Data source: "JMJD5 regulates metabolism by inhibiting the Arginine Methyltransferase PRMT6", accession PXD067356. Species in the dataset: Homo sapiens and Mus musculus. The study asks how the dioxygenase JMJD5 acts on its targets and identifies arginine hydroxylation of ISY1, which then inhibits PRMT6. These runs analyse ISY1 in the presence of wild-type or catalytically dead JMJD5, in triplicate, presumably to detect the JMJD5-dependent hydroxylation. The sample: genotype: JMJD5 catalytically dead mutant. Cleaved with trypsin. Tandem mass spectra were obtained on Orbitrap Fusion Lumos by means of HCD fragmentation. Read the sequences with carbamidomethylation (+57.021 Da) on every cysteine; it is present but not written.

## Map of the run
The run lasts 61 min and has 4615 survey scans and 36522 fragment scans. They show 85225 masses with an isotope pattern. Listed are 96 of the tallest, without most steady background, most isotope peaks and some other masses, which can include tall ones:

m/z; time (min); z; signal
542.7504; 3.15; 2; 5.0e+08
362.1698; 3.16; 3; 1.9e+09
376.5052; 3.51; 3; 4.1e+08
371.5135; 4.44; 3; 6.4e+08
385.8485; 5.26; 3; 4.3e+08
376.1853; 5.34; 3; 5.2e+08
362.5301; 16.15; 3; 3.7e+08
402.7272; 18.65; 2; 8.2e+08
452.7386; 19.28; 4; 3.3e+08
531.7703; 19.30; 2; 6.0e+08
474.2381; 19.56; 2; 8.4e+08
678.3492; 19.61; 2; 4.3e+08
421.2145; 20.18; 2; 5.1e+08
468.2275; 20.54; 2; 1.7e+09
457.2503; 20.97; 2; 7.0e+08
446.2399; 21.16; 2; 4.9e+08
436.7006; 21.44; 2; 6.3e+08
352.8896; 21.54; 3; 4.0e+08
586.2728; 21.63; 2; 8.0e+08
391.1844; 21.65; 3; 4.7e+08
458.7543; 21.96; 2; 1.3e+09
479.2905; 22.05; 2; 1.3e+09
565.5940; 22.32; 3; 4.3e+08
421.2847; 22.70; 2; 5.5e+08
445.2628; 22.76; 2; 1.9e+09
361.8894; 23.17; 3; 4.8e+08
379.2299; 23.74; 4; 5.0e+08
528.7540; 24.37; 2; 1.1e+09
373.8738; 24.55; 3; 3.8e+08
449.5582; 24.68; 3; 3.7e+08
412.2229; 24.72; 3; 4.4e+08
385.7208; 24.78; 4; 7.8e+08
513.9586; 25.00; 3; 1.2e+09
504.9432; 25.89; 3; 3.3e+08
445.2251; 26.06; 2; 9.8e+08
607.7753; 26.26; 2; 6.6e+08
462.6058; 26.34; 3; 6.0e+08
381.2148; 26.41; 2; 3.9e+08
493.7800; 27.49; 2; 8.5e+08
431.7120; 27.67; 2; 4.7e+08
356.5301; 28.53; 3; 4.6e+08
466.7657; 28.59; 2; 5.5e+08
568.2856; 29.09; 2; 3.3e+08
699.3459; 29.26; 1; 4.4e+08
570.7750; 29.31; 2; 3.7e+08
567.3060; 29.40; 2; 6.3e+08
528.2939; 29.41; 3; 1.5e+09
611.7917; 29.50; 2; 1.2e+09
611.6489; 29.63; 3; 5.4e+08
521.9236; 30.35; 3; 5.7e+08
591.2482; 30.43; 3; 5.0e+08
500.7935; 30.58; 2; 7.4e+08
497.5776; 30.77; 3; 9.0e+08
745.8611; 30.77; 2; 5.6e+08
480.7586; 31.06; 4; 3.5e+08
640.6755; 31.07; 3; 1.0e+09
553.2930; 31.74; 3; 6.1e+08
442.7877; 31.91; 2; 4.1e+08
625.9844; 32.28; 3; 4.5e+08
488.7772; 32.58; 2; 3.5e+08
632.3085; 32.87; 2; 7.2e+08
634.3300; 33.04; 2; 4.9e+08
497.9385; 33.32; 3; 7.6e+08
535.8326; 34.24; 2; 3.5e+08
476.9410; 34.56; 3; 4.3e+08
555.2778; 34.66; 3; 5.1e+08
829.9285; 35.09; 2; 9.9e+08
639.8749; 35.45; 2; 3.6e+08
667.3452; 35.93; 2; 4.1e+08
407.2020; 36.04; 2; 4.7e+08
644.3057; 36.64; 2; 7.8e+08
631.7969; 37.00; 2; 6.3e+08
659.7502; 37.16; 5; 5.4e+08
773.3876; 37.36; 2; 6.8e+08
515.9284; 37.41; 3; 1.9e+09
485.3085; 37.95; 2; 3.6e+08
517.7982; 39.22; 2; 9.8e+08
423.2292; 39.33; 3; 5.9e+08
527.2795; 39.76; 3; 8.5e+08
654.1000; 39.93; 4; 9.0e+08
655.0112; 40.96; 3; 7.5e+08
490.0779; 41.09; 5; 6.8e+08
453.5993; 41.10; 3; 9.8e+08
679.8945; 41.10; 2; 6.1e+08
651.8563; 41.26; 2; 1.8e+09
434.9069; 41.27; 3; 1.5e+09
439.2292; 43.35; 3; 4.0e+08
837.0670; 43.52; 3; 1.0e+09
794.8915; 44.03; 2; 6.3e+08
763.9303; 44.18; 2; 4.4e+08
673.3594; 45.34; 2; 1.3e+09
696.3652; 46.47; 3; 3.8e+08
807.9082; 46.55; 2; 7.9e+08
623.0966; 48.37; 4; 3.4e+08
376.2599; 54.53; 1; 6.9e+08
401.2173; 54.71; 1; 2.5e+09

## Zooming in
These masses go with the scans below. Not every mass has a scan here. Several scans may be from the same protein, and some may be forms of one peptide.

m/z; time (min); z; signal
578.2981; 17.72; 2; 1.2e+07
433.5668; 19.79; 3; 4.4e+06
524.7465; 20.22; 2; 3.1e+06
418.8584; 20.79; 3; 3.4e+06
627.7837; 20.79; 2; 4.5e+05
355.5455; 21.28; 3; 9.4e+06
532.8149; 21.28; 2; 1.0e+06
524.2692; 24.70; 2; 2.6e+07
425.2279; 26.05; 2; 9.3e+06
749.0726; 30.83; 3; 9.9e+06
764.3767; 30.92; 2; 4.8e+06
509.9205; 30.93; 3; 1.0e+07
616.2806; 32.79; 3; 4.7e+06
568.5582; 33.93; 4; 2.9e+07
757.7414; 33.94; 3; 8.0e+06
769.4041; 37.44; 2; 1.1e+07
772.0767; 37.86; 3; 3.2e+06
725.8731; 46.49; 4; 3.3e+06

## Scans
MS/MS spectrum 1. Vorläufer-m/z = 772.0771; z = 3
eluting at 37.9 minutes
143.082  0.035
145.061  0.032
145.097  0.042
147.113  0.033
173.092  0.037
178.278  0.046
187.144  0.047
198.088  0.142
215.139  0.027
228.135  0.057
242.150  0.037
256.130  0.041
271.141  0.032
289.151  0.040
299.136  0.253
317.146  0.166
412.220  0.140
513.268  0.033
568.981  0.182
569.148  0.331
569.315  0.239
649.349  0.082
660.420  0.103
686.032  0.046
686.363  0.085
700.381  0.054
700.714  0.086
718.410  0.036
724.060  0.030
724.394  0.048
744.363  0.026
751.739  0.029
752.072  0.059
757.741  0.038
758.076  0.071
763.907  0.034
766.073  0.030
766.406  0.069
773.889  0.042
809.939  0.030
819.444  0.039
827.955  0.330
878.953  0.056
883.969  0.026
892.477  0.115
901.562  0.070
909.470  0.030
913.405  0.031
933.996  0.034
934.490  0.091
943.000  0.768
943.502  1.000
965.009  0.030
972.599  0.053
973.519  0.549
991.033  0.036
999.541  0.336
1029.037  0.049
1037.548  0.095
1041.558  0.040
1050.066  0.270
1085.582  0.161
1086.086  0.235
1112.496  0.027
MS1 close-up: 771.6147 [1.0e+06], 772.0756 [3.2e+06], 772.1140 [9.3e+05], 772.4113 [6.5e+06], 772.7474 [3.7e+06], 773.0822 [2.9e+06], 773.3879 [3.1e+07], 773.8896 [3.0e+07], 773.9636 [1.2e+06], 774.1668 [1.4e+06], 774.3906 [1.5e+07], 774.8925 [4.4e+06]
Rank 1: [Carbamyl]-TATITEPRGNEEAQIFRPLK 0.90
Fragment ions: 147.11 y1, 660.42 y5, 901.56 y7, 972.60 y8, 827.96 y14++, 892.48 y15++, 943.00 y16++, 999.54 y17++, 1050.07 y18++, 700.38 y18+++, 1085.58 y19++, 724.06 y19+++, 145.06 b1, 317.15 b3, 819.44 y14-NH3++, 883.97 y15-NH3++, 934.00 y16-H2O++, 934.49 y16-NH3++, 991.03 y17-NH3++, 1041.56 y18-NH3++, 198.09 b2-H2O, 299.14 b3-H2O, 412.22 b4-H2O, 513.27 b5-H2O, 289.15 a3, 766.07 parent-H2O+++, 766.41 parent-NH3+++, 145.10 int AT-CO, 173.09 int AT, 187.14 int TI-CO, 215.14 int TI, 242.15 int QI, 700.71 y18+++ isotope, 724.39 y19+++ isotope, 943.50 y16++ isotope, 1086.09 y19++ isotope

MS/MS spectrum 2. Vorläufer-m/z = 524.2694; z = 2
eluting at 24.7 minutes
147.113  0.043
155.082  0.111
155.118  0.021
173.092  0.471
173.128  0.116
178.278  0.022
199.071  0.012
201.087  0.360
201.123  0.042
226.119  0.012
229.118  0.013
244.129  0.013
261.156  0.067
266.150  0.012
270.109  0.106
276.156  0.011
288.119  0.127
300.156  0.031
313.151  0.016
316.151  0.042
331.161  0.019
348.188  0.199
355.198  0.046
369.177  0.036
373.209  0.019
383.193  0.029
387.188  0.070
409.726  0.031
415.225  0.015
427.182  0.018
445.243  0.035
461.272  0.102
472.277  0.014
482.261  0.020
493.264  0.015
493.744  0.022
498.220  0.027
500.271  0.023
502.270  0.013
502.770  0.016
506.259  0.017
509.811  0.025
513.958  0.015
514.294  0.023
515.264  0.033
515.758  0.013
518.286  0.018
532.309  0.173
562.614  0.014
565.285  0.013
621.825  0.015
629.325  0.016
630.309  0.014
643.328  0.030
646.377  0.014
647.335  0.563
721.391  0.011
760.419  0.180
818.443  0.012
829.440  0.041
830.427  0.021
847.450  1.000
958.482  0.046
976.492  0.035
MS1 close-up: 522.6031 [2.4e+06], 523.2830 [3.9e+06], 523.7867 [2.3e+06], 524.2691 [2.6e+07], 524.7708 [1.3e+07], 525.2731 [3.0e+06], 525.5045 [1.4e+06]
Rank 1: AESIDALSNK 0.99
Fragment ions: 147.11 y1, 261.16 y2, 348.19 y3, 461.27 y4, 532.31 y5, 647.34 y6, 760.42 y7, 847.45 y8, 976.49 y9, 201.09 b2, 288.12 b3, 244.13 y2-NH3, 331.16 y3-NH3, 514.29 y5-H2O, 629.33 y6-H2O, 630.31 y6-NH3, 829.44 y8-H2O, 830.43 y8-NH3, 415.23 y8-H2O++, 958.48 y9-H2O, 270.11 b3-H2O, 383.19 b4-H2O, 498.22 b5-H2O, 173.09 a2, 515.26 parent-H2O++, 515.76 parent-NH3++, 173.13 int SI-CO, 201.12 int SI, 229.12 int ID, 300.16 int IDA, 316.15 int SID, 387.19 int SIDA

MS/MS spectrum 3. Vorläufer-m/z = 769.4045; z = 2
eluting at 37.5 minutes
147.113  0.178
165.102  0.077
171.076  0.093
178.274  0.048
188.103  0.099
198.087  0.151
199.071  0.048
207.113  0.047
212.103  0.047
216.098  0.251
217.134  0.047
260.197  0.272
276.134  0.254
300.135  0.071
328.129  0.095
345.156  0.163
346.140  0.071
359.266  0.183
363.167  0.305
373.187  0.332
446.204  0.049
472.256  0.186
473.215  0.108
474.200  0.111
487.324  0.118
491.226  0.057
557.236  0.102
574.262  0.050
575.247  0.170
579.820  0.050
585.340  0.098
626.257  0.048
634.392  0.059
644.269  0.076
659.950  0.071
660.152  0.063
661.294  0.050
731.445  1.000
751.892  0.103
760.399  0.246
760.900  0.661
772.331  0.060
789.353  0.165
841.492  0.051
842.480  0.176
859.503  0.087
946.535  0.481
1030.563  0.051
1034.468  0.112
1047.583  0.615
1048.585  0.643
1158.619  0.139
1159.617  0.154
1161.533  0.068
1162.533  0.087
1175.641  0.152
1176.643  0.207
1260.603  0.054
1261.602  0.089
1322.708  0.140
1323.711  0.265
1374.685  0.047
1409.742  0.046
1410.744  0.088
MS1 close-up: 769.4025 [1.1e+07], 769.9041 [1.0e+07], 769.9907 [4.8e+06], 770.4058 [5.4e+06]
Rank 1: QSFQTSQPFQVLK 0.99
Fragment ions: 147.11 y1, 260.20 y2, 359.27 y3, 487.32 y4, 634.39 y5, 731.45 y6, 859.50 y7, 946.54 y8, 1047.58 y9, 1175.64 y10, 1322.71 y11, 1409.74 y12, 216.10 b2, 363.17 b3, 491.23 b4, 842.48 y7-NH3, 1030.56 y9-NH3, 1158.62 y10-NH3, 198.09 b2-H2O, 199.07 b2-NH3, 345.16 b3-H2O, 346.14 b3-NH3, 473.22 b4-H2O, 474.20 b4-NH3, 574.26 b5-H2O, 575.25 b5-NH3, 661.29 b6-H2O, 789.35 b7-H2O, 1161.53 b10-H2O, 1260.60 b11-H2O, 188.10 a2, 760.40 parent-H2O++, 276.13 int FQ, 373.19 int QPF, 472.26 int PFQV, 585.34 int PFQVL, 1048.59 y9 isotope, 1159.62 y10-NH3 isotope, 1162.53 b10-H2O isotope, 1176.64 y10 isotope

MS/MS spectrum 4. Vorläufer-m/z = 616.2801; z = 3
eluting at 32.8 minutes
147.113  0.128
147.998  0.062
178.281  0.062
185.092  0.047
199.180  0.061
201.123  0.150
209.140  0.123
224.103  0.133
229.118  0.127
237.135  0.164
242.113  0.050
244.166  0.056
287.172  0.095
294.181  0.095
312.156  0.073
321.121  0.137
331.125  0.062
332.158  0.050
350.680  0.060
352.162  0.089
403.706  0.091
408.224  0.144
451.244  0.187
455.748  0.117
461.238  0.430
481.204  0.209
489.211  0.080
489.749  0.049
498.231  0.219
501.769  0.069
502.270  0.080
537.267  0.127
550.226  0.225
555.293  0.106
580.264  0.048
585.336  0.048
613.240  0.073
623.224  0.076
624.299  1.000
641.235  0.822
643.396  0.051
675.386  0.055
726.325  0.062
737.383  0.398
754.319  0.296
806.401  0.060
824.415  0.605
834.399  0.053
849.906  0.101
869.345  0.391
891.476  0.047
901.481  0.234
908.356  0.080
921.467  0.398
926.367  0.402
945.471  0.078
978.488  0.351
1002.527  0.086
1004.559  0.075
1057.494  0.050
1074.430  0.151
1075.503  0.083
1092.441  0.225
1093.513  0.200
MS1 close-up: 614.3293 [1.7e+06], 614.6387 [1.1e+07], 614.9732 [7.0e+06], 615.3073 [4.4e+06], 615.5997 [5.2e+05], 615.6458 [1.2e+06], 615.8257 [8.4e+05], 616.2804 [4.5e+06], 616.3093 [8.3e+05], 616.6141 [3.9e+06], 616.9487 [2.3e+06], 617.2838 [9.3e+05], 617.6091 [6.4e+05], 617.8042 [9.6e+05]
Rank 1: HVDECLDGPSISENFK 0.99
Fragment ions: 147.11 y1, 294.18 y2, 408.22 y3, 537.27 y4, 624.30 y5, 737.38 y6, 824.42 y7, 921.47 y8, 461.24 y8++, 978.49 y9, 489.75 y9++, 1093.51 y10, 237.14 b2, 352.16 b3, 481.20 b4, 641.24 b5, 321.12 b5++, 754.32 b6, 869.35 b7, 926.37 b8, 806.40 y7-H2O, 403.71 y7-H2O++, 1075.50 y10-H2O, 623.22 b5-H2O, 908.36 b8-H2O, 1092.44 b10-H2O, 209.14 a2, 613.24 a5, 726.33 a6, 185.09 int PS, 201.12 int SI, 224.10 int GPS-H2O, 229.12 int LD, 242.11 int GPS, 331.13 int SEN

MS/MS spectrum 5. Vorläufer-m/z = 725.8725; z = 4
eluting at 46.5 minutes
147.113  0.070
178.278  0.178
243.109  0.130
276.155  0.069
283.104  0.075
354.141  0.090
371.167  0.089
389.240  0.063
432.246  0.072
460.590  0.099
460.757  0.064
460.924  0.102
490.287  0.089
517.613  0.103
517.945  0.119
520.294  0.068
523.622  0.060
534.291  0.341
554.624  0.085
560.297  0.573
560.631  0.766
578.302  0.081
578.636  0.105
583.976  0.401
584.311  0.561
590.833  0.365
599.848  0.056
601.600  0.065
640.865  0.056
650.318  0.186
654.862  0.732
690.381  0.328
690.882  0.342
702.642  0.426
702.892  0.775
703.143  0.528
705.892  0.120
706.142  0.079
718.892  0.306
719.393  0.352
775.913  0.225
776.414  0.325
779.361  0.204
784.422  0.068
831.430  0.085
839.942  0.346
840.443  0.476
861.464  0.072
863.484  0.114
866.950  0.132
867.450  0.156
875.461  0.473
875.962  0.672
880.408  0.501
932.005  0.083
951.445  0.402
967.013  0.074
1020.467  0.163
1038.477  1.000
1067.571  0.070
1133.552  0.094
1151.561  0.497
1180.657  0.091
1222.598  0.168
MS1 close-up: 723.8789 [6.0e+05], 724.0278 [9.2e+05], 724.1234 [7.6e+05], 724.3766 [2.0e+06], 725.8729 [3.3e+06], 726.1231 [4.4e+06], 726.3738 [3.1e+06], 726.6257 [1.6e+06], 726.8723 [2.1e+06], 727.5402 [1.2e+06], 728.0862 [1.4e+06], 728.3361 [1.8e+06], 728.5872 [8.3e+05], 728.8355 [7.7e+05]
Rank 1: HQQRSIIGFLQAGNQALSATECTLEK 0.99
Fragment ions: 147.11 y1, 276.16 y2, 389.24 y3, 490.29 y4, 650.32 y5, 779.36 y6, 880.41 y7, 951.45 y8, 1038.48 y9, 1151.56 y10, 1222.60 y11, 863.48 b7, 432.25 b7++, 460.76 b8++, 1067.57 b9, 534.29 b9++, 1180.66 b10, 590.83 b10++, 654.86 b11++, 690.38 b12++, 460.59 b12+++, 718.89 b13++, 775.91 b14++, 517.61 b14+++, 839.94 b15++, 560.30 b15+++, 875.46 b16++, 583.98 b16+++, 932.01 b17++, 1020.47 y9-H2O, 1133.55 y10-H2O, 831.43 b15-NH3++, 866.95 b16-NH3++, 967.01 b18-NH3++, 243.11 int NQ, 371.17 int QAGN, 460.92 b12+++ isotope, 517.95 b14+++ isotope, 560.63 b15+++ isotope, 584.31 b16+++ isotope, 690.88 b12++ isotope, 719.39 b13++ isotope, 776.41 b14++ isotope, 840.44 b15++ isotope, 867.45 b16-NH3++ isotope, 875.96 b16++ isotope

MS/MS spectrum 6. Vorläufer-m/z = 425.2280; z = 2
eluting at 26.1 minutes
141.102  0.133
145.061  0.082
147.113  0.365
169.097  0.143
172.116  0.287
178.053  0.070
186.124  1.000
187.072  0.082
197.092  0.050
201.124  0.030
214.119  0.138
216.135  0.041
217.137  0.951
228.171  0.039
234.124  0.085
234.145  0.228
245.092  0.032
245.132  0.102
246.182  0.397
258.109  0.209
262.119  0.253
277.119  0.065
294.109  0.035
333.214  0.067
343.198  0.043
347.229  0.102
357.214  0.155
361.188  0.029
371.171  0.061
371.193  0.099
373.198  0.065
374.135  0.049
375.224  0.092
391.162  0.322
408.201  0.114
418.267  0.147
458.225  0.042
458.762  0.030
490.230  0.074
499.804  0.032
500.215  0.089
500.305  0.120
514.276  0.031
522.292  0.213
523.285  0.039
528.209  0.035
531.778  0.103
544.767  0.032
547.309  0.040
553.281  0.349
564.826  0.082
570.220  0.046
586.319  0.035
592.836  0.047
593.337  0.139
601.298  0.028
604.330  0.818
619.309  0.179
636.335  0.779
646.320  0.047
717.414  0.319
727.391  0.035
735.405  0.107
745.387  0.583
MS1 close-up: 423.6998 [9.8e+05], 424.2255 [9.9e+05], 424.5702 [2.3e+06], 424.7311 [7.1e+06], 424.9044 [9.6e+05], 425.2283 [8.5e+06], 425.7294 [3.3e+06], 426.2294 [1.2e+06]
Rank 1: NVNFEVK 0.99
Fragment ions: 147.11 y1, 246.18 y2, 375.22 y3, 522.29 y4, 636.34 y5, 735.41 y6, 214.12 b2, 228.17 y2-H2O, 357.21 y3-H2O, 619.31 y5-NH3, 197.09 b2-NH3, 186.12 a2, 361.19 int VNF, 391.16 int NFE, 490.23 int VNFE
Apparently also in the isolation window: MLGEALSK [z=2] - 234.15 y2, 245.13 b2, 347.23 y3, 418.27 y4, 547.31 y5, 604.33 y6, 717.41 y7

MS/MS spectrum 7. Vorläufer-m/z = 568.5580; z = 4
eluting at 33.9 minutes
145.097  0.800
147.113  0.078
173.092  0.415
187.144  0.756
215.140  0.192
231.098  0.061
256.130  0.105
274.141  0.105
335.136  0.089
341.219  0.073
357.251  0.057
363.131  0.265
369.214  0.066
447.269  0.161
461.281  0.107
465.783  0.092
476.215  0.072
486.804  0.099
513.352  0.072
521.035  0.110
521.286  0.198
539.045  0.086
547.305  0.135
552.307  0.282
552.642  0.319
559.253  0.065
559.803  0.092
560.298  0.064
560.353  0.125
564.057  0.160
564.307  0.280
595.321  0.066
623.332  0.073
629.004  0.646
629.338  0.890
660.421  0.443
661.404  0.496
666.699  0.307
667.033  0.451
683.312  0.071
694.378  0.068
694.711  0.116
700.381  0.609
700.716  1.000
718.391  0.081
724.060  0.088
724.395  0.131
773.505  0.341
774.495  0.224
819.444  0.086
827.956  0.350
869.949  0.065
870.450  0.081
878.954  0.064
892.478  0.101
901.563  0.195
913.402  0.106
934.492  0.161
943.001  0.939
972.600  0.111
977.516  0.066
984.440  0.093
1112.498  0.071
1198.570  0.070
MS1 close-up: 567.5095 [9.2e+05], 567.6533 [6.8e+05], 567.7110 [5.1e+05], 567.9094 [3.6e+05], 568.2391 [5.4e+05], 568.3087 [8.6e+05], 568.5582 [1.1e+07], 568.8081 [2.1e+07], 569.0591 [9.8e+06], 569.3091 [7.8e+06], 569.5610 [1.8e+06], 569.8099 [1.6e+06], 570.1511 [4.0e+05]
Compared with scan 1, the neutral mass is about 43.01 Da lighter. The peaks in common include that scan's y5, y7, y8, y14++, y15++, y16++, y18+++ and y19+++. Moved by the same mass: that scan's b3 to 274.14.
Rank 1: TATITEPRGNEEAQIFRPLK 0.99
Fragment ions: 147.11 y1, 357.25 y3, 513.35 y4, 660.42 y5, 773.51 y6, 901.56 y7, 972.60 y8, 486.80 y8++, 827.96 y14++, 552.31 y14+++, 892.48 y15++, 595.32 y15+++, 943.00 y16++, 629.00 y16+++, 666.70 y17+++, 700.38 y18+++, 724.06 y19+++, 173.09 b2, 274.14 b3, 819.44 y14-NH3++, 934.49 y16-NH3++, 256.13 b3-H2O, 369.21 b4-H2O, 145.10 a2, 564.06 parent-H2O++++, 564.31 parent-NH3++++, 187.14 int TI-CO, 215.14 int TI, 231.10 int TE, 683.31 int PRGNEE, 552.64 y14+++ isotope, 629.34 y16+++ isotope, 667.03 y17+++ isotope, 700.72 y18+++ isotope, 724.40 y19+++ isotope

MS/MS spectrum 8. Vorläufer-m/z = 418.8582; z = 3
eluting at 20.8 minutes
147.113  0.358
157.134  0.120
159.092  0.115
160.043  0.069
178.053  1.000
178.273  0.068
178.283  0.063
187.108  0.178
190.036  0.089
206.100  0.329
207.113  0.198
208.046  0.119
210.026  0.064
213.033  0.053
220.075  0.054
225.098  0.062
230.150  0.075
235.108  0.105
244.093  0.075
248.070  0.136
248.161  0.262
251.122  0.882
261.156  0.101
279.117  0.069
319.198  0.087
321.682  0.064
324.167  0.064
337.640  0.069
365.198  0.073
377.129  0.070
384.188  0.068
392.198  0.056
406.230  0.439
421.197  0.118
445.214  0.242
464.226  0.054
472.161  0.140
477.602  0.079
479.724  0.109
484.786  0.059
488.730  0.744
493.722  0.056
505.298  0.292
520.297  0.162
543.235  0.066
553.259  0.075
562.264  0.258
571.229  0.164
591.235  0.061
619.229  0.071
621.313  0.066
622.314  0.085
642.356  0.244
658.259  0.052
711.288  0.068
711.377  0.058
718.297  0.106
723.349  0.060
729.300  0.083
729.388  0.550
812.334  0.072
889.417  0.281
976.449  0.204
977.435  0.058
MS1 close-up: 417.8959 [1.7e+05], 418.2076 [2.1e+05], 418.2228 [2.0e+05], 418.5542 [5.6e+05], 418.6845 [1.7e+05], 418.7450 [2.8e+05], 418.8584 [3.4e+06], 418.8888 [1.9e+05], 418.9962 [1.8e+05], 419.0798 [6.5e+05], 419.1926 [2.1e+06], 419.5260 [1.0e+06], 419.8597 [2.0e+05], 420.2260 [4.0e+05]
Rank 1: MFSCSHVSATK 0.99
Fragment ions: 147.11 y1, 248.16 y2, 319.20 y3, 406.23 y4, 505.30 y5, 642.36 y6, 321.68 y6++, 729.39 y7, 365.20 y7++, 889.42 y8, 445.21 y8++, 976.45 y9, 488.73 y9++, 562.26 y10++, 279.12 b2, 230.15 y2-H2O, 711.38 y7-H2O, 479.72 y9-H2O++, 553.26 y10-H2O++, 251.12 a2, 187.11 int VS, 207.11 int FS-CO, 220.08 int SC-CO, 225.10 int SH, 235.11 int FS, 248.07 int SC, 324.17 int SHV, 472.16 int SCSH

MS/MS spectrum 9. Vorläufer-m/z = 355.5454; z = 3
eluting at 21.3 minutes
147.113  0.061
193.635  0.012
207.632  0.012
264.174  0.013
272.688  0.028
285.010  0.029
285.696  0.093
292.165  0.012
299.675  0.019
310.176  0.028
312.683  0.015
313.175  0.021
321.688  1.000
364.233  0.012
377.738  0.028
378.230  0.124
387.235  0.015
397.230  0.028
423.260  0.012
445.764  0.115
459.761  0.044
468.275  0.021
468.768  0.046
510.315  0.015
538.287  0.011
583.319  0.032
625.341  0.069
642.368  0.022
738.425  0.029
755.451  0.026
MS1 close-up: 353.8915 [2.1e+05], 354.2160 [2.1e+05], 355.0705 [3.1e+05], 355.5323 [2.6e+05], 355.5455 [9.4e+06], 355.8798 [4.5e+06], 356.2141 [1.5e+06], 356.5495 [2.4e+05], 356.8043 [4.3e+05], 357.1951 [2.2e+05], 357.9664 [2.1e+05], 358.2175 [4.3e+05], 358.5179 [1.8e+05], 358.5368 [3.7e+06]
Rank 1: RRTLDLYK 0.99
Fragment ions: 147.11 y1, 310.18 y2, 423.26 y3, 538.29 y4, 207.63 b3++, 264.17 b4++, 642.37 b5, 321.69 b5++, 755.45 b6, 378.23 b6++, 459.76 b7++, 292.17 y2-H2O, 397.23 b3-NH3, 510.32 b4-NH3, 625.34 b5-NH3, 312.68 b5-H2O++, 313.18 b5-NH3++, 738.43 b6-NH3

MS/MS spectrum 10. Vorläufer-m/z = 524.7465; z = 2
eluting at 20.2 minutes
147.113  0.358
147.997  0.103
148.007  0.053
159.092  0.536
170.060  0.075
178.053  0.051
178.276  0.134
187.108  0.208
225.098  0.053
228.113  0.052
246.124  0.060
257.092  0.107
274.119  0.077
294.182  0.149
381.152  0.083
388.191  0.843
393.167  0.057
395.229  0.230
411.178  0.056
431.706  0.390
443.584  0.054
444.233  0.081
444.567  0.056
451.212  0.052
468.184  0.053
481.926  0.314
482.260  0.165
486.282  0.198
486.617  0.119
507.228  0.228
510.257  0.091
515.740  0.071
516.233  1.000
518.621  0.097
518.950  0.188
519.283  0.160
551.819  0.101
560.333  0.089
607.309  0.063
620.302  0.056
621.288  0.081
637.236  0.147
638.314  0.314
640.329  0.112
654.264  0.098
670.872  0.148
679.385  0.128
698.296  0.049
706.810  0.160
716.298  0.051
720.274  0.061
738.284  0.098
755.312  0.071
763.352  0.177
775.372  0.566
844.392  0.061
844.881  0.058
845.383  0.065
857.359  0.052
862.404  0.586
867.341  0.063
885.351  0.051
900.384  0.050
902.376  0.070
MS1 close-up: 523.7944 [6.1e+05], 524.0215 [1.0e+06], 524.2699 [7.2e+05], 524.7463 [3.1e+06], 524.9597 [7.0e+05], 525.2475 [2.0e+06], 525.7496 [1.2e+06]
Rank 1: WSHQDTFK 0.99
Fragment ions: 147.11 y1, 294.18 y2, 395.23 y3, 510.26 y4, 638.31 y5, 775.37 y6, 388.19 y6++, 862.40 y7, 431.71 y7++, 274.12 b2, 411.18 b3, 654.26 b5, 755.31 b6, 902.38 b7, 620.30 y5-H2O, 621.29 y5-NH3, 844.39 y7-H2O, 845.38 y7-NH3, 393.17 b3-H2O, 637.24 b5-NH3, 738.28 b6-NH3, 885.35 b7-NH3, 246.12 a2, 515.74 parent-H2O++, 516.23 parent-NH3++, 225.10 int SH, 381.15 int HQD, 468.18 int SHQD, 159.09 immonium W

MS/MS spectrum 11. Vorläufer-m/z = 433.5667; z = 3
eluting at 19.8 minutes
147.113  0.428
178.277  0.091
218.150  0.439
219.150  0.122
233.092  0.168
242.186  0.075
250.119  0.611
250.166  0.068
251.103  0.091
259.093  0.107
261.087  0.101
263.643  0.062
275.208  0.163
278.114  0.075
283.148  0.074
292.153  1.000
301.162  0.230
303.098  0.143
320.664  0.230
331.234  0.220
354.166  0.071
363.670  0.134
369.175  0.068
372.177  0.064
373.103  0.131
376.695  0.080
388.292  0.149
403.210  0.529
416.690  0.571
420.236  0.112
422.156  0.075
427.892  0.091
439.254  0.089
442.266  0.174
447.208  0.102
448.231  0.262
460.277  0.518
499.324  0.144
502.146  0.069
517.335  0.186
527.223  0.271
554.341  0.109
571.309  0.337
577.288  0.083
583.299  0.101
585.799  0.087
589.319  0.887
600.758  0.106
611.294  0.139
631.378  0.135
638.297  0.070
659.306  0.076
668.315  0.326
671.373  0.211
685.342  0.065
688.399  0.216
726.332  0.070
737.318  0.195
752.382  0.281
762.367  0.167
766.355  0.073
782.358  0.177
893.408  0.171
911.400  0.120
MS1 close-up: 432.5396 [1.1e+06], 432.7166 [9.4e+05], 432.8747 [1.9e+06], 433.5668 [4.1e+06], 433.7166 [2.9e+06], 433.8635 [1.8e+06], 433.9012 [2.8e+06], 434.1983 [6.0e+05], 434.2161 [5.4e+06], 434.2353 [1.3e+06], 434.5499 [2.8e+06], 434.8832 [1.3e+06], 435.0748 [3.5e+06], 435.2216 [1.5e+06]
Rank 1: GSRFYGNELKK 0.99
Fragment ions: 147.11 y1, 275.21 y2, 388.29 y3, 517.34 y4, 631.38 y5, 688.40 y6, 301.16 b3, 448.23 b4, 611.29 b5, 668.32 b6, 782.36 b7, 911.40 b8, 499.32 y4-H2O, 250.17 y4-H2O++, 671.37 y6-NH3, 420.24 a4, 583.30 a5, 427.89 parent-NH3+++
Apparently also in the isolation window: NYEEIAK [z=2] - 218.15 y2, 278.11 b2, 331.23 y3, 460.28 y4, 589.32 y5, 752.38 y6

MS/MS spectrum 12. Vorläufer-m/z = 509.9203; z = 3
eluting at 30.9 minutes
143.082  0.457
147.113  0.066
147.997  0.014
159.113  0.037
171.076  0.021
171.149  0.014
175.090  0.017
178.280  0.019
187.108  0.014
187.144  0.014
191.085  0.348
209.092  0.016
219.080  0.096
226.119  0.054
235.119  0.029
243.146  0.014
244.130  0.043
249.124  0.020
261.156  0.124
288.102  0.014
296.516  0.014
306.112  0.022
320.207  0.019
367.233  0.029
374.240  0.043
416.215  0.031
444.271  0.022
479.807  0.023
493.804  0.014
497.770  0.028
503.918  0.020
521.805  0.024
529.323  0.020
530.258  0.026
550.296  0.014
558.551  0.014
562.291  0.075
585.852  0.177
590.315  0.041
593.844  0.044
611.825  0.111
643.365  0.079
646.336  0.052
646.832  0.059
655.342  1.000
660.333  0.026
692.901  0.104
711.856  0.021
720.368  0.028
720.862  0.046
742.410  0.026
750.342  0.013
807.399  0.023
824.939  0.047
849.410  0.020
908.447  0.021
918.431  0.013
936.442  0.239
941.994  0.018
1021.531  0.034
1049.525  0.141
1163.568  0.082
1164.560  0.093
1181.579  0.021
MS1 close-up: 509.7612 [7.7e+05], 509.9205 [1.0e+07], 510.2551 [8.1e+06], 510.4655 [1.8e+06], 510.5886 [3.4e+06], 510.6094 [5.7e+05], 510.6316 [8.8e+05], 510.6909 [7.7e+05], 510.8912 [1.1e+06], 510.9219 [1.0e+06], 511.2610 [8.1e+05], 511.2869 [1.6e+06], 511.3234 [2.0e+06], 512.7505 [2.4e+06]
Rank 1: SMSVERTFSEINK 0.99
Fragment ions: 147.11 y1, 261.16 y2, 374.24 y3, 590.32 y5, 497.77 y8++, 562.29 y9++, 611.83 y10++, 655.34 y11++, 720.86 y12++, 219.08 b2, 306.11 b3, 243.15 y2-H2O, 244.13 y2-NH3, 646.34 y11-H2O++, 646.83 y11-NH3++, 711.86 y12-H2O++, 288.10 b3-H2O, 191.09 a2, 503.92 parent-H2O+++, 159.11 int SV-CO, 187.11 int SV, 249.12 int TF

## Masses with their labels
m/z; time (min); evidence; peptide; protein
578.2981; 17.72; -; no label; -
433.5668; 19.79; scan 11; GSRFYGNELKK; POLK
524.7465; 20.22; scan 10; WSHQDTFK; POLK
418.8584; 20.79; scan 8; MFSCSHVSATK; POLK
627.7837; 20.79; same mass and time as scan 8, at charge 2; MFSCSHVSATK; POLK
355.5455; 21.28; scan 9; RRTLDLYK; HBS1L
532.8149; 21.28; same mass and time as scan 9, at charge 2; RRTLDLYK; HBS1L
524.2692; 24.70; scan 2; AESIDALSNK; POLK
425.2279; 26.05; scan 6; NVNFEVK; POLK
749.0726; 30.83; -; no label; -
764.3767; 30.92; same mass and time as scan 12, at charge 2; SMSVERTFSEINK; POLK
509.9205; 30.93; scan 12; SMSVERTFSEINK; POLK
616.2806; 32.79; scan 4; HVDECLDGPSISENFK; POLK
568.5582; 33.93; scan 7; TATITEPRGNEEAQIFRPLK; EFTUD2
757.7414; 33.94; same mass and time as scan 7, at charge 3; TATITEPRGNEEAQIFRPLK; EFTUD2
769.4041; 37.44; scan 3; QSFQTSQPFQVLK; POLK
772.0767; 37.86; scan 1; [Carbamyl]-TATITEPRGNEEAQIFRPLK; EFTUD2
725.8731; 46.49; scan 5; HQQRSIIGFLQAGNQALSATECTLEK; POLK

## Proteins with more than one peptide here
- Scans 2, 3, 4, 5, 6, 8, 10, 11 and 12: 9 peptides of DNA polymerase kappa (POLK, Q9UBT6). These scans cover residues 46-56, 415-427, 462-468, 524-549, 577-584, 591-603, 642-668 and 713-722 of its 870 residues.